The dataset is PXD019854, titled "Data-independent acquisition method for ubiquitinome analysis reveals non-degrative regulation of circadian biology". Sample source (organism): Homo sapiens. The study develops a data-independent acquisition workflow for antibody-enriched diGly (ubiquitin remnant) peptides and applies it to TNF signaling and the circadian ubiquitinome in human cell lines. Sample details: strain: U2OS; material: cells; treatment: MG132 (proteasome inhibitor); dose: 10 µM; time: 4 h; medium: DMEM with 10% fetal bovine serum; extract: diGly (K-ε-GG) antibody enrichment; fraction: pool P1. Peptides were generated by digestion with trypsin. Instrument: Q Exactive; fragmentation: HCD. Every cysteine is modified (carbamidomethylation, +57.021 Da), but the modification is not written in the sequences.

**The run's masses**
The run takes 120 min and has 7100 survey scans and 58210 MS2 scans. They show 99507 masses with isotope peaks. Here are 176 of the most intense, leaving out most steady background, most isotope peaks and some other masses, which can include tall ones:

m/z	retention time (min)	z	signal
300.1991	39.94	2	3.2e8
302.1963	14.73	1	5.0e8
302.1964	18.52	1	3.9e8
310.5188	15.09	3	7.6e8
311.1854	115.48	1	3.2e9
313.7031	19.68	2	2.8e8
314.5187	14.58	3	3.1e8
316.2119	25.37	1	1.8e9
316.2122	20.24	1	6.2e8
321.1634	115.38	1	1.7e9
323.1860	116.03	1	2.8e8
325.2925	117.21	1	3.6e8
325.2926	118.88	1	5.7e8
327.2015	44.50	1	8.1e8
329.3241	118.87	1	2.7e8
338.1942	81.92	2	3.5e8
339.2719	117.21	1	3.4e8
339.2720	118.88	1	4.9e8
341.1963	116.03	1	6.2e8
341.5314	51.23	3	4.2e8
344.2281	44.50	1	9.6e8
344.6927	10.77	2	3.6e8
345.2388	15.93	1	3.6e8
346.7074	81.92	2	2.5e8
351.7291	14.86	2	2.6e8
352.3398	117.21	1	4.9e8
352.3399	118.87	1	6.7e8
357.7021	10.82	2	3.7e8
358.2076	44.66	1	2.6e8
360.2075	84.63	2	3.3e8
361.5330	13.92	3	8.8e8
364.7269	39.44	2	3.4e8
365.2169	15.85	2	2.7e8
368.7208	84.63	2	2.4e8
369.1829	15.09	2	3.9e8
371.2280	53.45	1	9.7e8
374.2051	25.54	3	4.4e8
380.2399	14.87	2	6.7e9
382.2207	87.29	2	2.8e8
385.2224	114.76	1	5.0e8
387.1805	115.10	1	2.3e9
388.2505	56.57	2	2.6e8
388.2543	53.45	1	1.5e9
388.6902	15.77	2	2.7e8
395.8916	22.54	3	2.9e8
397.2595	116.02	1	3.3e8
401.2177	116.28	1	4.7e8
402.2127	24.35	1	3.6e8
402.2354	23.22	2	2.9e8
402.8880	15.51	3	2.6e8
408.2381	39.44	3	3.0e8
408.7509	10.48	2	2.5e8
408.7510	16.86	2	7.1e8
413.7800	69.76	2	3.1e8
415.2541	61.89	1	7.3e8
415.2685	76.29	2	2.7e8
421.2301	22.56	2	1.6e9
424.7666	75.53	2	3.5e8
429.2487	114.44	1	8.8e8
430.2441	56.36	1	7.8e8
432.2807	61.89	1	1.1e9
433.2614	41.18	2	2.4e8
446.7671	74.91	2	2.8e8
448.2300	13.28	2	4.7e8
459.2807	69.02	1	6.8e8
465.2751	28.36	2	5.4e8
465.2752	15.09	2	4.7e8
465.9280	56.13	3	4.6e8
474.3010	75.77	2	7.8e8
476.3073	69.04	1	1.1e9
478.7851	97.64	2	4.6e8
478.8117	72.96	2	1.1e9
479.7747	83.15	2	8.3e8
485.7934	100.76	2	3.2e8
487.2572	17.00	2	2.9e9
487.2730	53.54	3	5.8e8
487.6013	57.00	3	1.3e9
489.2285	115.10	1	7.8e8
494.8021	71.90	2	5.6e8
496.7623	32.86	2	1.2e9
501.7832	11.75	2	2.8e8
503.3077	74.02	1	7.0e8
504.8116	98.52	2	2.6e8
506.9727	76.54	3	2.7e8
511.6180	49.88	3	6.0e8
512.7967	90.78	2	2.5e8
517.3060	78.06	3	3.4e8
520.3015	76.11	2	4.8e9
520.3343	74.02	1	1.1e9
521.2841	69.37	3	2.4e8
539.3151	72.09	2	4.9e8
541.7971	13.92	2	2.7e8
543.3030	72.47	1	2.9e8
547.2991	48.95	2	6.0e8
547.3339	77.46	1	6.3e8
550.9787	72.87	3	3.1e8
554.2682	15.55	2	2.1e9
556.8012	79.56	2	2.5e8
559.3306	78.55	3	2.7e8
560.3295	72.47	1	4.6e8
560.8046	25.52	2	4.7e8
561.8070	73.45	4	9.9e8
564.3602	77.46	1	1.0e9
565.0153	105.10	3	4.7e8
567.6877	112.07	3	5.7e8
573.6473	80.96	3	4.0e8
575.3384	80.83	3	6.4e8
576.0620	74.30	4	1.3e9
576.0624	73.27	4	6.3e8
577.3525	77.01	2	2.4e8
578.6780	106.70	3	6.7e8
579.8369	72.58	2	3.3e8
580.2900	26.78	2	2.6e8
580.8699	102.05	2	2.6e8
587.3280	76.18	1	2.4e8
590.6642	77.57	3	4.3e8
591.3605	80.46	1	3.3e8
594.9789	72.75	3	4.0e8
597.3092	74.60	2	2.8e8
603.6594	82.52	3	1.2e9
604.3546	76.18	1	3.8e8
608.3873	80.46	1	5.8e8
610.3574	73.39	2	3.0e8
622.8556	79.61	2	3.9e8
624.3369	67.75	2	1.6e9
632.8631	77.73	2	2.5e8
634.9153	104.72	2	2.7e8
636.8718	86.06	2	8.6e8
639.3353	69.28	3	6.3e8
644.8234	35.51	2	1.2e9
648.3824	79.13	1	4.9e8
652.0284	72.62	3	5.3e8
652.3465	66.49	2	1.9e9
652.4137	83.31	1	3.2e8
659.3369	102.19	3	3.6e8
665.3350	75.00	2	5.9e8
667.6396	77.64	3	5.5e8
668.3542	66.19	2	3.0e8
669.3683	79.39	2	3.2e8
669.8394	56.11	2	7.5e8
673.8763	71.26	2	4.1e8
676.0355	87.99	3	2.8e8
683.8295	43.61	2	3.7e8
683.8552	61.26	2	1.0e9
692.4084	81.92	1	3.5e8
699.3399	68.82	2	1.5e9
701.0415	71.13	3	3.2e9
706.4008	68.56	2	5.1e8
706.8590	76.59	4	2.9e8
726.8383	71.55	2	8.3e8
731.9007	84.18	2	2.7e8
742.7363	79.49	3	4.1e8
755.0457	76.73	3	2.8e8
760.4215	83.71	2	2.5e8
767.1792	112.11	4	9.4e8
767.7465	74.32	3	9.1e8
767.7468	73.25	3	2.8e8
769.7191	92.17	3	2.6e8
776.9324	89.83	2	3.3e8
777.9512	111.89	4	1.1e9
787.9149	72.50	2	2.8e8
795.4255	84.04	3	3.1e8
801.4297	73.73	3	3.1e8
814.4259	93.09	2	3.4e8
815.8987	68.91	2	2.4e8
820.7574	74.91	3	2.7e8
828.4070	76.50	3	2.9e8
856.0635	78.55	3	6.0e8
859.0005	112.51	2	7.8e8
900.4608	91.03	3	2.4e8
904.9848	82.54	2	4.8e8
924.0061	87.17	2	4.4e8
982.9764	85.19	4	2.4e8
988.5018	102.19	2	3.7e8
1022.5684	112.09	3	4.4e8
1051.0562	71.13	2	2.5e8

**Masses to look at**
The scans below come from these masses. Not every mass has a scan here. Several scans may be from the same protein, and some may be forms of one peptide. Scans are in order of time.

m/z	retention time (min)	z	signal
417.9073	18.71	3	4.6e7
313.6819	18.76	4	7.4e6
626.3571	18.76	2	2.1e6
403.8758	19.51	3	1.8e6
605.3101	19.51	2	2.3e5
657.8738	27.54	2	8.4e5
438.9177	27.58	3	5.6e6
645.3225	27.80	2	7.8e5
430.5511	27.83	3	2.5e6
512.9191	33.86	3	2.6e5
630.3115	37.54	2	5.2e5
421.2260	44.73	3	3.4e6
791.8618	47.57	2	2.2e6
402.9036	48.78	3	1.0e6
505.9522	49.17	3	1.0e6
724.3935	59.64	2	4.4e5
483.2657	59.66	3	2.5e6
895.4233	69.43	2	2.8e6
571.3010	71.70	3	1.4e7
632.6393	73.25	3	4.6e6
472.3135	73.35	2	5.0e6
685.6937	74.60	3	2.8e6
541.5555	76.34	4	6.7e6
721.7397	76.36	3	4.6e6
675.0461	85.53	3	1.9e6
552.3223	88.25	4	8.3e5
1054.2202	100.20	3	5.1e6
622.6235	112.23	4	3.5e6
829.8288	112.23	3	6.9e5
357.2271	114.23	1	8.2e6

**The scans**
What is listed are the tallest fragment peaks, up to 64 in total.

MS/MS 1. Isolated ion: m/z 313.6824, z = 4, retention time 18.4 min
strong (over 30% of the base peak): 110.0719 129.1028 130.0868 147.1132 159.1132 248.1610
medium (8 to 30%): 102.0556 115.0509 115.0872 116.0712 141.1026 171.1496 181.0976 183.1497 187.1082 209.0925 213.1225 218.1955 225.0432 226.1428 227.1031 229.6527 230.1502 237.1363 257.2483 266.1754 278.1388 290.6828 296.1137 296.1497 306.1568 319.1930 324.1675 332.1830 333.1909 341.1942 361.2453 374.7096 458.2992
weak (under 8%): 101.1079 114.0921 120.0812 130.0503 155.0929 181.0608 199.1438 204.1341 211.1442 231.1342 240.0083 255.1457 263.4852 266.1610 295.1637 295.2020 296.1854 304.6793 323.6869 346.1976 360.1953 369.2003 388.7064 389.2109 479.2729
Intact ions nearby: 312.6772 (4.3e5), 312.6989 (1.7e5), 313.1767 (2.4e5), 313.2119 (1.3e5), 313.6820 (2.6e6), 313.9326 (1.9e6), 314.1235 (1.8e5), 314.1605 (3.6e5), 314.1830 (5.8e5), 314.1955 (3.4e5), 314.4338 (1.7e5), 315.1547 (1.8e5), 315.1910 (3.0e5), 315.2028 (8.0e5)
Interpreted peaks:
m/z 248.1610: y2
m/z 129.1028: y1-H2O
m/z 159.1132: a2
m/z 147.1132: y1
m/z 130.0868: y1-NH3
m/z 110.0719: H immonium
m/z 230.1502: y2-H2O
m/z 183.1497: int PI-CO
m/z 116.0712: y2-NH3^2
m/z 324.1675: b3
m/z 187.1082: b2
m/z 102.0556: E immonium
m/z 361.2453: y3
m/z 229.6527: y4^2
m/z 209.0925: int EP-H2O
m/z 458.2992: y4
m/z 306.1568: b3-H2O
m/z 227.1031: int EP
m/z 237.1363: int VH
m/z 333.1909: b5^2
m/z 231.1342: y2-NH3
m/z 389.2109: b6-H2O^2 13C
m/z 388.7064: b6-H2O^2
m/z 101.1079: K immonium
m/z 479.2729: int VHK(gg)
m/z 211.1442: int PI
Peptide matches:
  SVHK(gg)VEPITK - confident, 99%
Source protein: Proteasome subunit alpha type-2 (PSMA2, P25787)

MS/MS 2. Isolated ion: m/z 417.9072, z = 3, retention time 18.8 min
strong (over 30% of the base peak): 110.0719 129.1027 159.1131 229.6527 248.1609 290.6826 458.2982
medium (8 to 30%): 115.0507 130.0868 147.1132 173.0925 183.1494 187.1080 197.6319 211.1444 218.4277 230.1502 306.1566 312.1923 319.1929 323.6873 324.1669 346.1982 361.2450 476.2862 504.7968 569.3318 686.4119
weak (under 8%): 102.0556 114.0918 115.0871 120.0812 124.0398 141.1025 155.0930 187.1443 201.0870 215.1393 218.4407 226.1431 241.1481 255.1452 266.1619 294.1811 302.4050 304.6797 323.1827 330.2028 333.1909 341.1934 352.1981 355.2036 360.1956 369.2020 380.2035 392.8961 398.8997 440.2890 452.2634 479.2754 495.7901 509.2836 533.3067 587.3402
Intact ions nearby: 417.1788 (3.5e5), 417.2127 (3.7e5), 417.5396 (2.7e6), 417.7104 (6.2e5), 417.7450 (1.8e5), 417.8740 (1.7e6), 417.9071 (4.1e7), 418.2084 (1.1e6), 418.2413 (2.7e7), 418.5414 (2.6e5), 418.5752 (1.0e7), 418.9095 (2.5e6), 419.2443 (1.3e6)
The same neutral mass as scan 1, in a different charge state and at about the same time. Recurring here: scan 1's b2, b3, b5^2, y1, y2, y3, y4 and y4^2.
Interpreted peaks:
m/z 159.1131: a2
m/z 248.1609: y2
m/z 458.2982: y4
m/z 129.1027: y1-H2O
m/z 110.0719: H immonium
m/z 229.6527: y4^2
m/z 569.3318: y5-H2O
m/z 147.1132: y1
m/z 324.1669: b3
m/z 130.0868: y1-NH3
m/z 183.1494: int PI-CO
m/z 230.1502: y2-H2O
m/z 187.1080: b2
m/z 211.1444: int PI
m/z 306.1566: b3-H2O
m/z 361.2450: y3
m/z 312.1923: int PIT
m/z 686.4119: y6
m/z 215.1393: int IT
m/z 102.0556: E immonium
m/z 587.3402: y5
m/z 533.3067: y8^2
m/z 479.2754: int VHK(gg)
m/z 333.1909: b5^2
m/z 294.1811: int PIT-H2O
m/z 380.2035: int HK(gg)
m/z 187.1443: int IT-CO
m/z 440.2890: y4-H2O
Peptide matches:
  SVHK(gg)VEPITK - confident, 99%
Source protein: Proteasome subunit alpha type-2 (PSMA2, P25787)

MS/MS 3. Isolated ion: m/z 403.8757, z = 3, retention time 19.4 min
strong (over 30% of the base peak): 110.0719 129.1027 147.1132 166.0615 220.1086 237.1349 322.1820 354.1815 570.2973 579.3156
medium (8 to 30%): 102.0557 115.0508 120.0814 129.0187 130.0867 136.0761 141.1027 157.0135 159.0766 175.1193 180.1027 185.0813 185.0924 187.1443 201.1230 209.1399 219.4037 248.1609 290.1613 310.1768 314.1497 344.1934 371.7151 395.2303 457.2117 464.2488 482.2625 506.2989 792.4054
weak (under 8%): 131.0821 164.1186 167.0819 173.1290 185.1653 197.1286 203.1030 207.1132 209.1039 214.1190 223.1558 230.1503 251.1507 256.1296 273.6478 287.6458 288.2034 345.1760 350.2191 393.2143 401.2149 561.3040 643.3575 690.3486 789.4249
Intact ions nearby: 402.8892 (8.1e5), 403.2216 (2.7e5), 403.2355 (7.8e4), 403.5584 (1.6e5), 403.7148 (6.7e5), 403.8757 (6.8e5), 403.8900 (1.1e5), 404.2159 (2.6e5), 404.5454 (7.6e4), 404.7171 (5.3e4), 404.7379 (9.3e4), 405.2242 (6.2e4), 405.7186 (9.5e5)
Interpreted peaks:
m/z 129.1027: y1-H2O
m/z 579.3156: y5
m/z 147.1132: y1
m/z 130.0867: y1-NH3
m/z 290.1613: y5^2
m/z 248.1609: y2
m/z 482.2625: y4
m/z 120.0814: F immonium
m/z 159.0766: b2
m/z 395.2303: y3
m/z 102.0557: E immonium
m/z 464.2488: y4-H2O
m/z 401.2149: b3
m/z 561.3040: y5-H2O
m/z 131.0821: a2
m/z 690.3486: y6-H2O
m/z 230.1503: y2-H2O
Peptide matches:
  TGK(gg)TEPSFTK - confident, 99%
Source protein: DnaJ homolog subfamily C member 16 (DNAJC16, Q9Y2G8)

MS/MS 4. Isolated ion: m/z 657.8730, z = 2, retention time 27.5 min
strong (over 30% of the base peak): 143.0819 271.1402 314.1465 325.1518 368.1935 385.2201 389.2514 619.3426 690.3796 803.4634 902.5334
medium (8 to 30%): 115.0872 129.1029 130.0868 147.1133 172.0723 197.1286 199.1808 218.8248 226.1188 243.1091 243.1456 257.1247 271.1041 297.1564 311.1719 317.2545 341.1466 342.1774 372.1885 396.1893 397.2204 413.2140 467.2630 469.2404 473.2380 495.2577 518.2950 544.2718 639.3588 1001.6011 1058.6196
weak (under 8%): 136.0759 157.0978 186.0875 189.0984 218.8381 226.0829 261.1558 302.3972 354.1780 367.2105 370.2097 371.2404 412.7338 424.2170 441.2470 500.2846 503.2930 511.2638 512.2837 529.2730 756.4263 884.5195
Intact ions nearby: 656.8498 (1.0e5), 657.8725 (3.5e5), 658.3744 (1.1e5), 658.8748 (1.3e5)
Interpreted peaks:
m/z 902.5334: y7
m/z 803.4634: y6
m/z 389.2514: y2
m/z 690.3796: y5
m/z 314.1465: b4
m/z 271.1402: int NGV
m/z 385.2201: a5
m/z 619.3426: y4
m/z 143.0819: b2
m/z 396.1893: b5-NH3
m/z 129.1029: y1-H2O
m/z 413.2140: b5
m/z 172.0723: int NG
m/z 115.0872: a2
m/z 1058.6196: y9
m/z 147.1133: y1
m/z 342.1774: int ANGV
m/z 544.2718: int ATEK(gg)
m/z 518.2950: y3
m/z 257.1247: b3
m/z 473.2380: int TEK(gg)
m/z 372.1885: int EK(gg)
m/z 243.1091: int ANG
m/z 495.2577: b6-NH3
m/z 1001.6011: y8
m/z 130.0868: y1-NH3
m/z 354.1780: int EK(gg)-H2O
m/z 371.2404: y2-H2O
m/z 157.0978: int GV
m/z 500.2846: y3-H2O
m/z 186.0875: int AN
m/z 512.2837: b6
m/z 370.2097: int NGVV
m/z 884.5195: y7-H2O
Peptide matches:
  AANGVVLATEK(gg)K - confident, 99%
Source protein: Proteasome subunit alpha type-2 (PSMA2, P25787)

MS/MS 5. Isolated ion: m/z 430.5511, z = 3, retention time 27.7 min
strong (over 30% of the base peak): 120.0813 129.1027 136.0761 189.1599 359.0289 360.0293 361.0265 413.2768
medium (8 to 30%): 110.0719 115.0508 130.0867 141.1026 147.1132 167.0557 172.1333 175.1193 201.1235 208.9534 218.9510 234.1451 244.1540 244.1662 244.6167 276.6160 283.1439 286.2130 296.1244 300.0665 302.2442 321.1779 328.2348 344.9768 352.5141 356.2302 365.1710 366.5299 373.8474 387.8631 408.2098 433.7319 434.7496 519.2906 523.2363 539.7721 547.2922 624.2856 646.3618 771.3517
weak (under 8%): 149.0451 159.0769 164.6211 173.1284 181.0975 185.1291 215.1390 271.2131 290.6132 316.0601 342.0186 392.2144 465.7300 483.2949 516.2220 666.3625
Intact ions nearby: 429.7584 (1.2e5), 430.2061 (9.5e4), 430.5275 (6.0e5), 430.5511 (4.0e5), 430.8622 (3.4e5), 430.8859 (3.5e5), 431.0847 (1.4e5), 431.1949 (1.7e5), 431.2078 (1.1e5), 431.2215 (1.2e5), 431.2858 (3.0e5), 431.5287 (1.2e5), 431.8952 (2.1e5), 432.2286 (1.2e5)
Interpreted peaks:
m/z 136.0761: Y immonium
m/z 120.0813: F immonium
m/z 129.1027: y1-H2O
m/z 147.1132: y1
m/z 408.2098: y4
m/z 523.2363: y5
m/z 624.2856: y6
m/z 130.0867: y1-NH3
m/z 328.2348: a2
m/z 519.2906: b3
m/z 771.3517: y7
m/z 234.1451: y2
m/z 356.2302: b2
m/z 321.1779: y3
m/z 666.3625: b4
Peptide matches:
  K(gg)IYFTDSSSK - confident, 99%
Source protein: Adipocyte plasma membrane-associated protein (APMAP, Q9HDC9)

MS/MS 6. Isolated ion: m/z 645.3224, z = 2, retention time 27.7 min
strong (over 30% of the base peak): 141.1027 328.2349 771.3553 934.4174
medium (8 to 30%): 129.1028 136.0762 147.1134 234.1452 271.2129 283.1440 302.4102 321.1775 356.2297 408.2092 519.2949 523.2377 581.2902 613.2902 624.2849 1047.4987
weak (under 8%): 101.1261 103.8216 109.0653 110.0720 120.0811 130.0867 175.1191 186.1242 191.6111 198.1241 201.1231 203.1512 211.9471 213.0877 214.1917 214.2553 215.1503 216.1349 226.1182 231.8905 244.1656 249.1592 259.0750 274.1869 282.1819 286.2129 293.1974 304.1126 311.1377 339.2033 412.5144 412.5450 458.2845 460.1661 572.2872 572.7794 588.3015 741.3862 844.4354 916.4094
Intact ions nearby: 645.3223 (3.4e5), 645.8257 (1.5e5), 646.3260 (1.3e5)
The same neutral mass as scan 5, in a different charge state and at about the same time. Recurring here: scan 5's b3, y1, y2, y3, y4, y5, y6 and y7.
Interpreted peaks:
m/z 934.4174: y8
m/z 328.2349: a2
m/z 771.3553: y7
m/z 408.2092: y4
m/z 129.1028: y1-H2O
m/z 624.2849: y6
m/z 356.2297: b2
m/z 1047.4987: y9
m/z 234.1452: y2
m/z 519.2949: b3
m/z 147.1134: y1
m/z 321.1775: y3
m/z 136.0762: Y immonium
m/z 523.2377: y5
m/z 283.1440: int YF-CO
m/z 916.4094: y8-H2O
m/z 130.0867: y1-NH3
m/z 216.1349: y2-H2O
m/z 120.0811: F immonium
m/z 339.2033: b2-NH3
m/z 311.1377: int YF
m/z 215.1503: a1
m/z 304.1126: int TDS
Peptide matches:
  K(gg)IYFTDSSSK - confident, 99%
Source protein: Adipocyte plasma membrane-associated protein (APMAP, Q9HDC9)

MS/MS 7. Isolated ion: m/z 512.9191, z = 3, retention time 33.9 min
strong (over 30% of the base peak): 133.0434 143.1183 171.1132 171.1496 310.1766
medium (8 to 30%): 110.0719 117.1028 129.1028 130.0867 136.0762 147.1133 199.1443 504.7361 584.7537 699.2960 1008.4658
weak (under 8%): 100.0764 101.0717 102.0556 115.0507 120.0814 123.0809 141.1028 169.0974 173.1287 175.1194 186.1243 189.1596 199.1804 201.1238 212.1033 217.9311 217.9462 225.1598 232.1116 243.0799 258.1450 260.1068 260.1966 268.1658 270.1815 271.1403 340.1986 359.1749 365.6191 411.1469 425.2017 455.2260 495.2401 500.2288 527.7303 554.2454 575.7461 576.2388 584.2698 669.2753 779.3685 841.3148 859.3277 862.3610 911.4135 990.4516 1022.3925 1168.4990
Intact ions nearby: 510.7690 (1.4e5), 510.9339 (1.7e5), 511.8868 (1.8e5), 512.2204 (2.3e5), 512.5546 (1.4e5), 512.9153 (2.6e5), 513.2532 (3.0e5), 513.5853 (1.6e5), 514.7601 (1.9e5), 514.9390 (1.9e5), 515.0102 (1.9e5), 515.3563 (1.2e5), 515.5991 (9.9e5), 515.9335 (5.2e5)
Interpreted peaks:
m/z 143.1183: a2
m/z 310.1766: y2
m/z 171.1132: b2
m/z 171.1496: int VV-CO
m/z 133.0434: C(cam) immonium
m/z 129.1028: y1-H2O
m/z 1008.4658: y7
m/z 147.1133: y1
m/z 199.1443: int VV
m/z 699.2960: int PK(gg)DED
m/z 504.7361: y7^2
m/z 130.0867: y1-NH3
m/z 584.7537: y8^2
m/z 136.0762: Y immonium
m/z 260.1068: int VC
m/z 359.1749: int VVC
m/z 669.2753: y5
m/z 1168.4990: y8
m/z 576.2388: y8-NH3^2
m/z 102.0556: E immonium
m/z 340.1986: int PK(gg)
m/z 270.1815: b3
m/z 554.2454: y4
m/z 575.7461: y8-H2O^2
m/z 862.3610: int PK(gg)DEDY
m/z 500.2288: int CPK(gg)
m/z 232.1116: int VC-CO
m/z 455.2260: int PK(gg)D
m/z 911.4135: y6
m/z 990.4516: y7-H2O
m/z 584.2698: int PK(gg)DE
m/z 425.2017: y3
Peptide matches:
  AVVVCPK(gg)DEDYK - confident, 99%
Source protein: Heterogeneous nuclear ribonucleoprotein U (HNRNPU, Q00839)

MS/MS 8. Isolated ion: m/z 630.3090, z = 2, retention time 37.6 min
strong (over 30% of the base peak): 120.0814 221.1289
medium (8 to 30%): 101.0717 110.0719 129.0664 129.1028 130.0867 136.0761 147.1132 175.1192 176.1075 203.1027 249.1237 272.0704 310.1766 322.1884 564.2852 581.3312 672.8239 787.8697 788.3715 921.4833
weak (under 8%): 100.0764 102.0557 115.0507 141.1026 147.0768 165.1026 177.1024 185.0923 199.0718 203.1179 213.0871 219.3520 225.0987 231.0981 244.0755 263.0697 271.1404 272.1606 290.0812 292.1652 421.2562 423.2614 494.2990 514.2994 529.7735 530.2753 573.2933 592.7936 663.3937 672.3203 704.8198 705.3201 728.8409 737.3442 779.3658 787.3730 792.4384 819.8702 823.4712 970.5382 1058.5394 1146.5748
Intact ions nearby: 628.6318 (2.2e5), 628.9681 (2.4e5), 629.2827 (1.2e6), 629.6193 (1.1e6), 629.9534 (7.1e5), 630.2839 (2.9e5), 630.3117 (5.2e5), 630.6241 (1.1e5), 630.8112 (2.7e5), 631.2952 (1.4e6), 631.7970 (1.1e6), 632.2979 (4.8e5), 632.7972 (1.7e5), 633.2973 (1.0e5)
Interpreted peaks:
m/z 120.0814: F immonium
m/z 147.1132: y1
m/z 581.3312: y5
m/z 310.1766: y2
m/z 129.1028: y1-H2O
m/z 136.0761: Y immonium
m/z 130.0867: y1-NH3
m/z 272.0704: b2-H2O
m/z 494.2990: y4
m/z 290.0812: b2
m/z 823.4712: y6
m/z 102.0557: a1
m/z 423.2614: y3
m/z 970.5382: y7
m/z 272.1606: int SAL
m/z 514.2994: int K(gg)SAL
m/z 292.1652: y2-H2O
Peptide matches:
  ECFK(gg)SALYK - confident, 99%
Source protein: Sulfate transporter (SLC26A2, P50443)

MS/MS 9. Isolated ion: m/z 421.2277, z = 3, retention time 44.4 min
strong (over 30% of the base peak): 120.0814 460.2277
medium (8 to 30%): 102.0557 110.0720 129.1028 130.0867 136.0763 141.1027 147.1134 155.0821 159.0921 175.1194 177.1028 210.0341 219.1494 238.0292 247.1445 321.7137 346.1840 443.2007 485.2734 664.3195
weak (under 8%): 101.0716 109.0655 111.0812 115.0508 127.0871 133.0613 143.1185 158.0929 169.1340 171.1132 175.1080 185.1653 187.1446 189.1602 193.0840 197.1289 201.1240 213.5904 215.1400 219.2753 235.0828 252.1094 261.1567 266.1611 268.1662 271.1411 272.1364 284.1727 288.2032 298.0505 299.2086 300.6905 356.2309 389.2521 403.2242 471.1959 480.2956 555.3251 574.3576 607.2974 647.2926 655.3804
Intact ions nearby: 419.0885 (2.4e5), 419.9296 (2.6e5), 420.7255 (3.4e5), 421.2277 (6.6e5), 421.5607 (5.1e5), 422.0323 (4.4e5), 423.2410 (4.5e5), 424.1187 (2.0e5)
Interpreted peaks:
m/z 120.0814: F immonium
m/z 460.2277: y4
m/z 346.1840: y3
m/z 485.2734: b3
m/z 175.1194: y1
m/z 443.2007: y4-NH3
m/z 664.3195: y6
m/z 102.0557: E immonium
m/z 647.2926: y6-NH3
m/z 356.2309: b2
m/z 655.3804: b5
m/z 143.1185: int IG-CO
m/z 607.2974: y5
m/z 171.1132: int IG
m/z 158.0929: y1-NH3
m/z 272.1364: y2-NH3
Peptide matches:
  K(gg)LEIGFNGNR - confident, 99%
Source protein: Transmembrane 9 superfamily member 3 (TM9SF3, Q9HD45)

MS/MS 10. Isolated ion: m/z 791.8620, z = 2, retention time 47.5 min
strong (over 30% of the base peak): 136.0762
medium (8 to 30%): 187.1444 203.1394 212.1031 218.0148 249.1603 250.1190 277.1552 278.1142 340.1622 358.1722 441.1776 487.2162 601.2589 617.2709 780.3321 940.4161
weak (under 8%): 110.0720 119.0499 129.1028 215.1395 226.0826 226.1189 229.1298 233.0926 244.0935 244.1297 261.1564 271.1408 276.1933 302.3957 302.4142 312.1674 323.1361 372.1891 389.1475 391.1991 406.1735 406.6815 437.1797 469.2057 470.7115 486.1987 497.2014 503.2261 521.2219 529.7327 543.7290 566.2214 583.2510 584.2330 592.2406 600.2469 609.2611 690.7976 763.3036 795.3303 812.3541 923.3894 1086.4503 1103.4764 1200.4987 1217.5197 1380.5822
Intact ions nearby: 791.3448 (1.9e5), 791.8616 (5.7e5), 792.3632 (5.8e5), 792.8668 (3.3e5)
Interpreted peaks:
m/z 136.0762: Y immonium
m/z 278.1142: int YN
m/z 203.1394: y2
m/z 340.1622: b2-H2O
m/z 249.1603: int YI-CO
m/z 250.1190: int YN-CO
m/z 487.2162: b3
m/z 601.2589: b4
m/z 780.3321: int PNQYNY
m/z 358.1722: b2
m/z 441.1776: int YNY
m/z 277.1552: int YI
m/z 212.1031: int NP
m/z 617.2709: int PNQYN
m/z 940.4161: b7
m/z 469.2057: b3-H2O
m/z 1217.5197: b9
m/z 503.2261: int PNQY
m/z 584.2330: b4-NH3
m/z 690.7976: b10^2
m/z 391.1991: int NYI
m/z 812.3541: b6
m/z 470.7115: b7^2
m/z 406.1735: int NQY
m/z 226.0826: int EN-H2O
m/z 609.2611: b9^2
m/z 543.7290: b8-NH3^2
m/z 1103.4764: b8
m/z 583.2510: b4-H2O
m/z 795.3303: b6-NH3
m/z 372.1891: int K(gg)E
m/z 1200.4987: b9-NH3
m/z 923.3894: b7-NH3
m/z 1086.4503: b8-NH3
m/z 1380.5822: b10
m/z 244.0935: int EN
m/z 406.6815: b6^2
Peptide matches:
  DK(gg)ENPNQYNYIA - confident, 99%
Source protein: Cullin-4B (CUL4B, Q13620)

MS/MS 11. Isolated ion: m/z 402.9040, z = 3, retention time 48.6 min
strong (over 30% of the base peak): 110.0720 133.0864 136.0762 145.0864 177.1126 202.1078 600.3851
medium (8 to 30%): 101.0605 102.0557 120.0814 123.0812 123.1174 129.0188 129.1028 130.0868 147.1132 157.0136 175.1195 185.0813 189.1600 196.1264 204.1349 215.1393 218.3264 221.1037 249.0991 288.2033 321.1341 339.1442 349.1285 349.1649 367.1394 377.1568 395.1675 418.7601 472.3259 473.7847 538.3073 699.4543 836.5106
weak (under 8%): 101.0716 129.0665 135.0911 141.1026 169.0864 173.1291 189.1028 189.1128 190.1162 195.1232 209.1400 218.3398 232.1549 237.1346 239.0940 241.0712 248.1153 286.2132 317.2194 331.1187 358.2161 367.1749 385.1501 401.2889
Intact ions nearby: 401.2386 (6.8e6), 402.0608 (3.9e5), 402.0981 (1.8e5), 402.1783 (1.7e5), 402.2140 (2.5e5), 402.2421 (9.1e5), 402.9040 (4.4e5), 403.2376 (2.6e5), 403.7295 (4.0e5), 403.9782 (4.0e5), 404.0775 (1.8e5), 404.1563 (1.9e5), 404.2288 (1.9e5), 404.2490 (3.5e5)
Interpreted peaks:
m/z 110.0720: H immonium
m/z 600.3851: y5
m/z 175.1195: y1
m/z 699.4543: y6
m/z 215.1393: a2
m/z 472.3259: y4
m/z 418.7601: y7^2
m/z 288.2033: y2
m/z 377.1568: int EQH-H2O
m/z 538.3073: y9-H2O^2
m/z 102.0557: E immonium
m/z 836.5106: y7
m/z 395.1675: int EQH
m/z 401.2889: y3
m/z 101.0716: Q immonium
Peptide matches:
  LEQHVQALLR - confident, 99%
Source protein: Protein mono-ADP-ribosyltransferase PARP10 (PARP10, Q53GL7)

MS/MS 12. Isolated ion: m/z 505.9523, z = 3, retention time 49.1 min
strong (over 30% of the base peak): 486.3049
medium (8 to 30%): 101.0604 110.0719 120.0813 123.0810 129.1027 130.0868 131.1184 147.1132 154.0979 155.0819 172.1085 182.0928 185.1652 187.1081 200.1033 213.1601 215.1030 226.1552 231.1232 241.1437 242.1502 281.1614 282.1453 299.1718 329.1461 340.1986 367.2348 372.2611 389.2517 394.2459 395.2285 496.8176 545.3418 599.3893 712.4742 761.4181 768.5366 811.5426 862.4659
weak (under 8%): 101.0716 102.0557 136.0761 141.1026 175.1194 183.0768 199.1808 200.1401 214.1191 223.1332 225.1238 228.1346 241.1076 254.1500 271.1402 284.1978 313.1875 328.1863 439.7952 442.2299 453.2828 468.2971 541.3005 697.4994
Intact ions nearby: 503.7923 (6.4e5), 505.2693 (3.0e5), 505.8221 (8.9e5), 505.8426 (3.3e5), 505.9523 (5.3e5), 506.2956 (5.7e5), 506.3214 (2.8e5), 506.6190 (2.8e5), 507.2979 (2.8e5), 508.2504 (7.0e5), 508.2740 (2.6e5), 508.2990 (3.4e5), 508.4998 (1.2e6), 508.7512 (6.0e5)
Interpreted peaks:
m/z 185.1652: a2
m/z 129.1027: y1-H2O
m/z 147.1132: y1
m/z 761.4181: y6
m/z 213.1601: b2
m/z 130.0868: y1-NH3
m/z 545.3418: y4
m/z 862.4659: y7
m/z 541.3005: b5
m/z 328.1863: b3
m/z 102.0557: E immonium
Peptide matches:
  IVDVNLTSEGK(gg)VK - confident, 98%
Source protein: Transmembrane 9 superfamily member 3 (TM9SF3, Q9HD45)

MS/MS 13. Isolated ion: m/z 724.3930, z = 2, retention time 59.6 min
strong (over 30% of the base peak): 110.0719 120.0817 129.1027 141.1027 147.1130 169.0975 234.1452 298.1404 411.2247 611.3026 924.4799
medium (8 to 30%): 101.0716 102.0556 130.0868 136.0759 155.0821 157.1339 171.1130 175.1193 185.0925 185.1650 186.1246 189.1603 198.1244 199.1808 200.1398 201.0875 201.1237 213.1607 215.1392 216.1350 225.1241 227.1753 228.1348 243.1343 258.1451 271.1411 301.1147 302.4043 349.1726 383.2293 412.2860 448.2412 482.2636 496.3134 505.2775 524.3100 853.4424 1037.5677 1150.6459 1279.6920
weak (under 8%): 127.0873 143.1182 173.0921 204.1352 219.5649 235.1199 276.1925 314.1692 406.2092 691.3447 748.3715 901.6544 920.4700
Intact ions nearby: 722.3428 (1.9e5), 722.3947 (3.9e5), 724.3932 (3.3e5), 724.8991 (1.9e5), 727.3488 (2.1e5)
Interpreted peaks:
m/z 298.1404: b3
m/z 411.2247: b4
m/z 169.0975: b2
m/z 141.1027: a2
m/z 234.1452: y2
m/z 129.1027: y1-H2O
m/z 924.4799: y7
m/z 147.1130: y1
m/z 611.3026: y5
m/z 349.1726: y3
m/z 1037.5677: y8
m/z 136.0759: Y immonium
m/z 215.1392: int EL-CO
m/z 130.0868: y1-NH3
m/z 383.2293: a4
m/z 199.1808: int LI-CO
m/z 496.3134: a5
m/z 1150.6459: y9
m/z 243.1343: int EL
m/z 448.2412: y4
m/z 524.3100: b5
m/z 505.2775: int K(gg)YV
m/z 853.4424: y6
m/z 102.0556: E immonium
m/z 1279.6920: y10
m/z 227.1753: int LI
m/z 216.1350: y2-H2O
m/z 201.0875: int AE
m/z 225.1241: int EL-H2O
m/z 406.2092: int K(gg)Y
m/z 314.1692: int AEL
m/z 173.0921: int AE-CO
Peptide matches:
  PAELIAK(gg)YVDSK - confident, 99%
Source protein: Cullin-4B (CUL4B, Q13620)

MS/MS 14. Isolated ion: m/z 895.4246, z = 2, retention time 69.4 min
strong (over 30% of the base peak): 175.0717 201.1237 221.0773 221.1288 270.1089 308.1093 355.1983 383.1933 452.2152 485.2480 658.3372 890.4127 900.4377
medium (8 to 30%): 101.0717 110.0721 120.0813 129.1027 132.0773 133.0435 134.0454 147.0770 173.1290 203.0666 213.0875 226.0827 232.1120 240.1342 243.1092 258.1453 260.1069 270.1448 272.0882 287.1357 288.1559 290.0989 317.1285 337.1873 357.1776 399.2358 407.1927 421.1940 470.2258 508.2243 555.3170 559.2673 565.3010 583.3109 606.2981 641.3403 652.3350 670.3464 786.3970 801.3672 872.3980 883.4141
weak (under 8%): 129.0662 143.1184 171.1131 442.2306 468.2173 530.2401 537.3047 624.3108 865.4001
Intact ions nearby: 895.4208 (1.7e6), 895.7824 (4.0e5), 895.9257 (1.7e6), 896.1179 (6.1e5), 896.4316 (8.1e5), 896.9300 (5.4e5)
Interpreted peaks:
m/z 890.4127: y9
m/z 900.4377: b7
m/z 221.0773: y2
m/z 308.1093: y3
m/z 485.2480: b3
m/z 270.1089: int PN(deam)G
m/z 383.1933: int PN(deam)GL
m/z 399.2358: int K(gg)GV
m/z 243.1092: b2
m/z 470.2258: int PN(deam)GLS
m/z 641.3403: b5
m/z 290.0989: y3-H2O
m/z 203.0666: y2-H2O
m/z 226.0827: b2-NH3
m/z 288.1559: int SLS
m/z 583.3109: int PN(deam)GLSL
m/z 101.0717: Q immonium
m/z 508.2243: y5
m/z 270.1448: int SLS-H2O
m/z 134.0454: y1
m/z 872.3980: y9-H2O
m/z 801.3672: b6
m/z 559.2673: int K(gg)GVC
m/z 883.4141: b7-NH3
m/z 133.0435: C(cam) immonium
m/z 317.1285: int GVC
m/z 421.1940: y4
m/z 258.1453: int GLS
m/z 240.1342: int GLS-H2O
m/z 468.2173: b3-NH3
m/z 624.3108: b5-NH3
Peptide matches:
  NQK(gg)GVCVPN(deam)GLSLSSD - fairly confident, 90%
Source protein: Sulfate transporter (SLC26A2, P50443)

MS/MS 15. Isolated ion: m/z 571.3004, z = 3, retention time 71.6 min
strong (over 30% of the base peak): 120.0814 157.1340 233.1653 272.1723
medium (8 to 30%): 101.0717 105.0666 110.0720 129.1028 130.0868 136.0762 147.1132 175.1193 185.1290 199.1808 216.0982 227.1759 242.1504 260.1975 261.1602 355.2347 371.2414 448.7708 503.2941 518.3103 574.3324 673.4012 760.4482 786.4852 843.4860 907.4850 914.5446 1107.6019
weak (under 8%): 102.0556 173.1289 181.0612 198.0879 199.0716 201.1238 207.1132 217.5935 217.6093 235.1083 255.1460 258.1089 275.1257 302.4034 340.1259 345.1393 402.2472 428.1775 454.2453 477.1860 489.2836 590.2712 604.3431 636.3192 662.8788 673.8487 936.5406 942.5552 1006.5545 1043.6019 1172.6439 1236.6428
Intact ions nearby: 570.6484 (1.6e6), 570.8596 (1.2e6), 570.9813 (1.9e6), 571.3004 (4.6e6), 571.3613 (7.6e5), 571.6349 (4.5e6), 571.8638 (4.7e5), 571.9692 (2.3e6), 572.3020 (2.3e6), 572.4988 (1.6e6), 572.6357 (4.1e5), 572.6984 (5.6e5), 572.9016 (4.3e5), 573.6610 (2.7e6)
Interpreted peaks:
m/z 120.0814: F immonium
m/z 233.1653: a2
m/z 272.1723: y2
m/z 216.0982: int SQ
m/z 371.2414: y3
m/z 518.3103: y4
m/z 175.1193: y1
m/z 101.0717: Q immonium
m/z 843.4860: y6-CH4SO
m/z 261.1602: b2
m/z 907.4850: y6
m/z 760.4482: y5
m/z 1107.6019: y8
m/z 345.1393: int SQE
m/z 1043.6019: y8-CH4SO
m/z 942.5552: y7-CH4SO
m/z 1006.5545: y7
m/z 454.2453: y6^2
m/z 1172.6439: y9-CH4SO
m/z 1236.6428: y9
m/z 489.2836: int K(gg)FV
m/z 201.1238: int TV
m/z 102.0556: E immonium
m/z 207.1132: int FS-CO
m/z 235.1083: int FS
m/z 173.1289: int TV-CO
m/z 636.3192: int VM(ox)K(gg)F
m/z 255.1460: y2-NH3
m/z 258.1089: int QE
m/z 198.0879: int SQ-H2O
m/z 673.8487: y10-H2O^2
Peptide matches:
  LFSQETVM(ox)K(gg)FVPR - confident, 99%
Source protein: Adipocyte plasma membrane-associated protein (APMAP, Q9HDC9)
Probable second peptide in the scan: ILQLVATGAVR [z=2] - b2 227.1759, b3 355.2347, y4 402.2472, y5 503.2941, y6 574.3324, y7 673.4012, y8 786.4852, y9 914.5446

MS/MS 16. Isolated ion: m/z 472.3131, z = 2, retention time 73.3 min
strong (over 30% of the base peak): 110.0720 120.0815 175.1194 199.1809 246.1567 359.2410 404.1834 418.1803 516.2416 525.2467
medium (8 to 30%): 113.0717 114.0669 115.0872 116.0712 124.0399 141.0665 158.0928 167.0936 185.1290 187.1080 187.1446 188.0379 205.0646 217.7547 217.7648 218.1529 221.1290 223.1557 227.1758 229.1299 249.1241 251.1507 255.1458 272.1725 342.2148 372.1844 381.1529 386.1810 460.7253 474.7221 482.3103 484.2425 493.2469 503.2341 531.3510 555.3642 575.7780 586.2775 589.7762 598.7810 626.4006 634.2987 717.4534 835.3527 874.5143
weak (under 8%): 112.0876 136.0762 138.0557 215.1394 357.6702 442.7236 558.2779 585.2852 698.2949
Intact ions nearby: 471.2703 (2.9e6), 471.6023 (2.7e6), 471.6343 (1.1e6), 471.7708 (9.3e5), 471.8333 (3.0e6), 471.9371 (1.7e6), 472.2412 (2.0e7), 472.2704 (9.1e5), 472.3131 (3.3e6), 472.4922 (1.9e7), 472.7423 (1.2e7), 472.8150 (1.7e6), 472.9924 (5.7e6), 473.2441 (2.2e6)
Interpreted peaks: none
Peptide matches: no reliable match

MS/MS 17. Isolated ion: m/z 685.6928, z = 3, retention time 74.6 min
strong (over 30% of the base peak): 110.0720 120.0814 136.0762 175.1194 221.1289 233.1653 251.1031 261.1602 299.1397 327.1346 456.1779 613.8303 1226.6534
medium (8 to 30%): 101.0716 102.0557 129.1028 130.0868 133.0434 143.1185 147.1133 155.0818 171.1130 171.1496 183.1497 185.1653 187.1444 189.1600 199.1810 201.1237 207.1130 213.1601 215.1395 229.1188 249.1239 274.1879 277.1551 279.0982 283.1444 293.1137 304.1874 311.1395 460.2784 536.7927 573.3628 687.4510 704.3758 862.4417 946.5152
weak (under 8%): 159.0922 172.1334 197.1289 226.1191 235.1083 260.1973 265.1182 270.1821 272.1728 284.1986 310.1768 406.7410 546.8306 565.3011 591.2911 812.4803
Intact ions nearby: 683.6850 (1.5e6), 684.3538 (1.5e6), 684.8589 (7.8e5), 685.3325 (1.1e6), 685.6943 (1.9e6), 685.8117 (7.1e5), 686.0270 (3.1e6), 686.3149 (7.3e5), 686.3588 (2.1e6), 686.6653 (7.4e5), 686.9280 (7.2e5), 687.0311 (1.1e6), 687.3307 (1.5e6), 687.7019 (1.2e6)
Interpreted peaks:
m/z 136.0762: Y immonium
m/z 120.0814: F immonium
m/z 613.8303: y10^2
m/z 233.1653: a2
m/z 1226.6534: y10
m/z 261.1602: b2
m/z 456.1779: int YYE
m/z 175.1194: y1
m/z 536.7927: y8^2
m/z 862.4417: y6
m/z 102.0557: E immonium
m/z 565.3011: y9^2
Peptide matches:
  IFYYEIPGPINK(gg)TTER - fairly confident, 90%
Source protein: WD repeat-containing and planar cell polarity effector protein fritz homolog (WDPCP, O95876)

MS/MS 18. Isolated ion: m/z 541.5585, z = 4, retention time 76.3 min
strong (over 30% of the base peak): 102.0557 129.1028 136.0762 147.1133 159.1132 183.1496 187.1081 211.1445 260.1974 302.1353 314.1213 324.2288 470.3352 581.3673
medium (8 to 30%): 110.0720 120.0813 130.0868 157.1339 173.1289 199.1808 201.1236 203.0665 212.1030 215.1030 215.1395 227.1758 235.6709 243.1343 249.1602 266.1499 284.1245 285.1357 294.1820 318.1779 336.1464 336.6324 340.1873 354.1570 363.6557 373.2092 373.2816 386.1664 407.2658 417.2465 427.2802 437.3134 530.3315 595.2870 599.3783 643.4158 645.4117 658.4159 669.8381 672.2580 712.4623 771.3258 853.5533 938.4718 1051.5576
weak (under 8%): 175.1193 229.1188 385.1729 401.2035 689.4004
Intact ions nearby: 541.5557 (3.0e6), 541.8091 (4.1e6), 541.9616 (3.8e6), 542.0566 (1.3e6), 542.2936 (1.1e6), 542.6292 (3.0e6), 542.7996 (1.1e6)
Interpreted peaks:
m/z 470.3352: y4
m/z 187.1081: b2
m/z 302.1353: b3
m/z 260.1974: y2
m/z 147.1133: y1
m/z 129.1028: y1-H2O
m/z 324.2288: int PLI
m/z 159.1132: a2
m/z 581.3673: y5-H2O
m/z 102.0557: E immonium
m/z 110.0720: H immonium
m/z 599.3783: y5
m/z 130.0868: y1-NH3
m/z 284.1245: b3-H2O
m/z 235.6709: y4^2
m/z 373.2092: a4
m/z 712.4623: y6
m/z 373.2816: y3
m/z 340.1873: int IEP
m/z 669.8381: b12^2
m/z 401.2035: b4
Peptide matches:
  VSDVTK(gg)AGHSLELIEPLIK - confident, 99%
Source protein: Vitamin D3 receptor (VDR, P11473)

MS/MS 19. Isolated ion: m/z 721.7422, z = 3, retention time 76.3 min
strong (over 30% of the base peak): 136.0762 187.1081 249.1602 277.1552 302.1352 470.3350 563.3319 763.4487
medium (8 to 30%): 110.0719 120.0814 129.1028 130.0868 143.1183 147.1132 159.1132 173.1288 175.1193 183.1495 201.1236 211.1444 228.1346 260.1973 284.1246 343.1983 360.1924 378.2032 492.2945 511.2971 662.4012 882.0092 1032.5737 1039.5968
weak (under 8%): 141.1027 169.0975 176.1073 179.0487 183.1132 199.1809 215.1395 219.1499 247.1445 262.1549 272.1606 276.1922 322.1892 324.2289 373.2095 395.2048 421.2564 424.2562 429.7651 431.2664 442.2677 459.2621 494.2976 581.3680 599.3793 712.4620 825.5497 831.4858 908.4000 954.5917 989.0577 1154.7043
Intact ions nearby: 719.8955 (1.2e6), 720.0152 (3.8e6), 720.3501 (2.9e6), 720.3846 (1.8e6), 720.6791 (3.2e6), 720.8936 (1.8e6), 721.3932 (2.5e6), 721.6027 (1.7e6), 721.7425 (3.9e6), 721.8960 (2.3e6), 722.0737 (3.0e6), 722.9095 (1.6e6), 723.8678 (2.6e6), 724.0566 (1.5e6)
The same neutral mass as scan 18, in a different charge state and at about the same time. The peaks in common include that scan's b2, b3, y1, y2, y4, y5 and y6.
Interpreted peaks:
m/z 470.3350: y4
m/z 302.1352: b3
m/z 187.1081: b2
m/z 159.1132: a2
m/z 110.0719: H immonium
m/z 284.1246: b3-H2O
m/z 147.1132: y1
m/z 260.1973: y2
m/z 129.1028: y1-H2O
m/z 882.0092: y15^2
m/z 130.0868: y1-NH3
m/z 1032.5737: y18^2
m/z 712.4620: y6
m/z 395.2048: int GHSL
m/z 825.5497: y7
m/z 599.3793: y5
m/z 989.0577: y17^2
m/z 831.4858: y14^2
m/z 324.2289: int PLI
m/z 954.5917: y8
m/z 1154.7043: y10
m/z 169.0975: b2-H2O
m/z 581.3680: y5-H2O
Peptide matches:
  VSDVTK(gg)AGHSLELIEPLIK - confident, 99%
Source protein: Vitamin D3 receptor (VDR, P11473)

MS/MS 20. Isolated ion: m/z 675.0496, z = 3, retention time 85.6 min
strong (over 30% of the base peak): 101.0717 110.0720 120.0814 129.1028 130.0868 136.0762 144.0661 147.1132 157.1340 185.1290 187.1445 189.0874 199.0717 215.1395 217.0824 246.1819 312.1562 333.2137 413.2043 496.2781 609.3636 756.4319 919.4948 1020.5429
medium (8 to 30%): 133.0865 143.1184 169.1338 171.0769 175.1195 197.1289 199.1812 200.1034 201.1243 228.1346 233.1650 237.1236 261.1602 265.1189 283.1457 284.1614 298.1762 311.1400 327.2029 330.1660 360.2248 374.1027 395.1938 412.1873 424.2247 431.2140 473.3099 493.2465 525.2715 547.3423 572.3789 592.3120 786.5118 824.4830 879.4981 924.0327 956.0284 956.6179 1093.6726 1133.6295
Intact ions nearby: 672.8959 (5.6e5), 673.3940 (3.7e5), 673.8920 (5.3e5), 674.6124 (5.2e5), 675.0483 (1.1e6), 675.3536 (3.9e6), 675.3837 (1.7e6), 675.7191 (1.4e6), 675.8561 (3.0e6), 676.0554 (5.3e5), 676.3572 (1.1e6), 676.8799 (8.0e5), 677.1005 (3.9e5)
Interpreted peaks:
m/z 147.1132: y1
m/z 157.1340: a2
m/z 185.1290: b2
m/z 110.0720: H immonium
m/z 101.0717: Q immonium
m/z 130.0868: y1-NH3
m/z 129.1028: y1-H2O
m/z 246.1819: y2
m/z 360.2248: y3
m/z 473.3099: y4
m/z 786.5118: y7
m/z 547.3423: y10^2
m/z 956.6179: y9
m/z 572.3789: y5
m/z 1093.6726: y10
m/z 327.2029: int VIN
Peptide matches:
  IAQDM(ox)LLEHGITLVINVK - confident, 99%
Source protein: 1-phosphatidylinositol 3-phosphate 5-kinase (PIKFYVE, Q9Y2I7)
Probable second peptide in the scan: DTLTYFIYSVK [z=2] - b2 217.0824, b3 330.1660, y3 333.2137, b4 431.2140, y4 496.2781, y5 609.3636, y6 756.4319, y7 919.4948, y8 1020.5429, y9 1133.6295

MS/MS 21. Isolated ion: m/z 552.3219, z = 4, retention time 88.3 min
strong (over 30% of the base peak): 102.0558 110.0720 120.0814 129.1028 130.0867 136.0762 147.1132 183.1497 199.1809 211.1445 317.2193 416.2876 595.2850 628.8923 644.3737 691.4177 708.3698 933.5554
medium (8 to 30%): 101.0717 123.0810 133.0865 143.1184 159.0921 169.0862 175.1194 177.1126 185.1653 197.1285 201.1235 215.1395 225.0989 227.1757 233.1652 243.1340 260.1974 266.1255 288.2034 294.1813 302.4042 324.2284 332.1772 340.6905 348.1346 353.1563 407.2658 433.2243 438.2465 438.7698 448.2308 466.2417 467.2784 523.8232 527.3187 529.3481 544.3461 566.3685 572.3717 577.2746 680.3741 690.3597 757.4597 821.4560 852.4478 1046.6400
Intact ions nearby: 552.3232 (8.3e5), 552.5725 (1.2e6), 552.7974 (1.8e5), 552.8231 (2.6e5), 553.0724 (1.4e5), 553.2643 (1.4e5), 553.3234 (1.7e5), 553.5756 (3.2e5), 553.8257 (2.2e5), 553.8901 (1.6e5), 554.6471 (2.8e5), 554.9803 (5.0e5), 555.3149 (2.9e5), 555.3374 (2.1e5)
Interpreted peaks:
m/z 708.3698: b7
m/z 628.8923: y10^2
m/z 183.1497: int PL-CO
m/z 120.0814: F immonium
m/z 110.0720: H immonium
m/z 595.2850: b6
m/z 691.4177: y6
m/z 211.1445: int PL
m/z 147.1132: y1
m/z 317.2193: y3
m/z 129.1028: y1-H2O
m/z 102.0558: E immonium
m/z 199.1809: int LI-CO
m/z 933.5554: y7
m/z 416.2876: y4
m/z 130.0867: y1-NH3
m/z 577.2746: b6-H2O
m/z 1046.6400: y8
m/z 215.1395: int LE-CO
m/z 523.8232: y8^2
m/z 243.1340: int LE
m/z 690.3597: b7-H2O
m/z 466.2417: b5
m/z 260.1974: y2
m/z 225.0989: int HS
m/z 544.3461: y5
m/z 821.4560: b8
m/z 227.1757: int LI
m/z 467.2784: y7^2
m/z 353.1563: b4
m/z 266.1255: b3
m/z 680.3741: a7
m/z 527.3187: y5-NH3
m/z 201.1235: int SL
m/z 324.2284: int PLI
m/z 448.2308: b5-H2O
m/z 101.0717: a2
m/z 566.3685: int PLIK(gg)
m/z 438.2465: a5
Peptide matches:
  AGHSLELIEPLIK(gg)FQVGLK - confident, 99%
Source protein: Vitamin D3 receptor (VDR, P11473)

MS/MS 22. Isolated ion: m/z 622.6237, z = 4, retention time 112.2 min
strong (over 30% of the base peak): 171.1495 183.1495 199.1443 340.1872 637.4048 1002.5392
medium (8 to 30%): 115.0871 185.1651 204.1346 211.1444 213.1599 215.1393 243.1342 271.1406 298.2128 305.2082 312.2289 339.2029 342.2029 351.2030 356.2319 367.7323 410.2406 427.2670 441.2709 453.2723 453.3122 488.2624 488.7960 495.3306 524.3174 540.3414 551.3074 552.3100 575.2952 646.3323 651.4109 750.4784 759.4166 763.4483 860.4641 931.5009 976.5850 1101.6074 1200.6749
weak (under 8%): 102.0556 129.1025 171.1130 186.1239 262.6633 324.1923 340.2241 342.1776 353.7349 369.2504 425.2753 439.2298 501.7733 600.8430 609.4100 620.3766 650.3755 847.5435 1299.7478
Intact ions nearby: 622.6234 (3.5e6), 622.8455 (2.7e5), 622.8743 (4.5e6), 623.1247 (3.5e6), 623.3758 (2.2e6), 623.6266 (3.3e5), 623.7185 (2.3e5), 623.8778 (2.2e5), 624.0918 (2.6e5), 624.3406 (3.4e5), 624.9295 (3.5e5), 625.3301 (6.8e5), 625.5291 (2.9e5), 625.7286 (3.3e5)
Interpreted peaks:
m/z 637.4048: b5
m/z 199.1443: int VV
m/z 340.1872: int PIE
m/z 183.1495: int PI-CO
m/z 171.1495: int VV-CO
m/z 1002.5392: y10
m/z 367.7323: b6^2
m/z 1101.6074: y11
m/z 211.1444: int PI
m/z 646.3323: y6
m/z 931.5009: y9
m/z 427.2670: b3
m/z 243.1342: int IE
m/z 860.4641: y8
m/z 342.2029: int ELV
m/z 575.2952: y5
m/z 298.2128: int VVV
m/z 453.2723: int IPIE
m/z 759.4166: y7
m/z 651.4109: int PIELVV
m/z 441.2709: int ELVV
m/z 524.3174: b4
m/z 213.1599: int LV
m/z 976.5850: b8
m/z 351.2030: y3
m/z 1200.6749: y12
m/z 488.7960: b8^2
m/z 488.2624: y4
m/z 312.2289: int LVV
m/z 215.1393: int TL
m/z 204.1346: y2
m/z 185.1651: int LV-CO
m/z 410.2406: b3-NH3
m/z 339.2029: b2-NH3
m/z 356.2319: b2
m/z 551.3074: y11^2
m/z 620.3766: b5-NH3
m/z 1299.7478: y13
m/z 650.3755: y13^2
m/z 186.1239: y2-H2O
m/z 171.1130: int VA
m/z 600.8430: y12^2
m/z 324.1923: int ELV-H2O
m/z 262.6633: b4^2
m/z 501.7733: y10^2
m/z 102.0556: E immonium
m/z 369.2504: int VVVA
m/z 609.4100: a5
m/z 129.1025: y1-H2O
m/z 847.5435: b7
Peptide matches:
  LK(gg)APIPIELVVVVAATLASHFGK - confident, 99%
Source protein: Sulfate transporter (SLC26A2, P50443)

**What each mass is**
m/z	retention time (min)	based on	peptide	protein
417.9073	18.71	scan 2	SVHK(gg)VEPITK	PSMA2
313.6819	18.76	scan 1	SVHK(gg)VEPITK	PSMA2
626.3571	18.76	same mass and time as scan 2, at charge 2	SVHK(gg)VEPITK	PSMA2
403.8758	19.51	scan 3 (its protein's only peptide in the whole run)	TGK(gg)TEPSFTK	DNAJC16 (rests on one peptide)
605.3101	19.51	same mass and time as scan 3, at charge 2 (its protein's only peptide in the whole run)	TGK(gg)TEPSFTK	DNAJC16 (rests on one peptide)
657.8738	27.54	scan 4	AANGVVLATEK(gg)K	PSMA2
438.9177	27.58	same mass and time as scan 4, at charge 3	AANGVVLATEK(gg)K	PSMA2
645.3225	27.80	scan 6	K(gg)IYFTDSSSK	APMAP
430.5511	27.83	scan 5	K(gg)IYFTDSSSK	APMAP
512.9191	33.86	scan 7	AVVVCPK(gg)DEDYK	HNRNPU
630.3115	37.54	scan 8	ECFK(gg)SALYK	SLC26A2
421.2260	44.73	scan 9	K(gg)LEIGFNGNR	TM9SF3
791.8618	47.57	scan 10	DK(gg)ENPNQYNYIA	CUL4B
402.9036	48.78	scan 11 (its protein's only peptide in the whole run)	LEQHVQALLR	PARP10 (rests on one peptide)
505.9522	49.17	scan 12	IVDVNLTSEGK(gg)VK	TM9SF3
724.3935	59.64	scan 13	PAELIAK(gg)YVDSK	CUL4B
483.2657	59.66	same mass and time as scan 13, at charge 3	PAELIAK(gg)YVDSK	CUL4B
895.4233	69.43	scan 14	NQK(gg)GVCVPN(deam)GLSLSSD	SLC26A2
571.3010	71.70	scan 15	LFSQETVM(ox)K(gg)FVPR	APMAP
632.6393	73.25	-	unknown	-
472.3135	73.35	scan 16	unknown	-
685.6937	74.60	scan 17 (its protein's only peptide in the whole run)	IFYYEIPGPINK(gg)TTER	WDPCP (rests on one peptide)
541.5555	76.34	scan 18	VSDVTK(gg)AGHSLELIEPLIK	VDR
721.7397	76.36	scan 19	VSDVTK(gg)AGHSLELIEPLIK	VDR
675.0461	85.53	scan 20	IAQDM(ox)LLEHGITLVINVK	PIKFYVE
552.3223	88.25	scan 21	AGHSLELIEPLIK(gg)FQVGLK	VDR
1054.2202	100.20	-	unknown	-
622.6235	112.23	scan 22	LK(gg)APIPIELVVVVAATLASHFGK	SLC26A2
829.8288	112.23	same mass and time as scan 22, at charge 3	LK(gg)APIPIELVVVVAATLASHFGK	SLC26A2
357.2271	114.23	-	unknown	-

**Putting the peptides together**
- Scans 1, 2 and 4: 2 peptides of Proteasome subunit alpha type-2 (PSMA2, P25787). These scans cover residues 40-51 and 61-70 of its 234 residues.
- Scans 5, 6 and 15: 2 peptides of Adipocyte plasma membrane-associated protein (APMAP, Q9HDC9). These scans cover residues 211-220 and 348-360 of its 416 residues.
- Scans 8, 14 and 22: 3 peptides of Sulfate transporter (SLC26A2, P50443). These scans cover residues 329-351, 593-601 and 724-739 of its 739 residues.
- Scans 9 and 12: 2 peptides of Transmembrane 9 superfamily member 3 (TM9SF3, Q9HD45). These scans cover residues 160-182 of its 589 residues.
- Scans 10 and 13: 2 peptides of Cullin-4B (CUL4B, Q13620). These scans cover residues 559-570 and 902-913 of its 913 residues.
- Scans 18, 19 and 21: 2 peptides of Vitamin D3 receptor (VDR, P11473). These scans cover residues 297-321 of its 427 residues.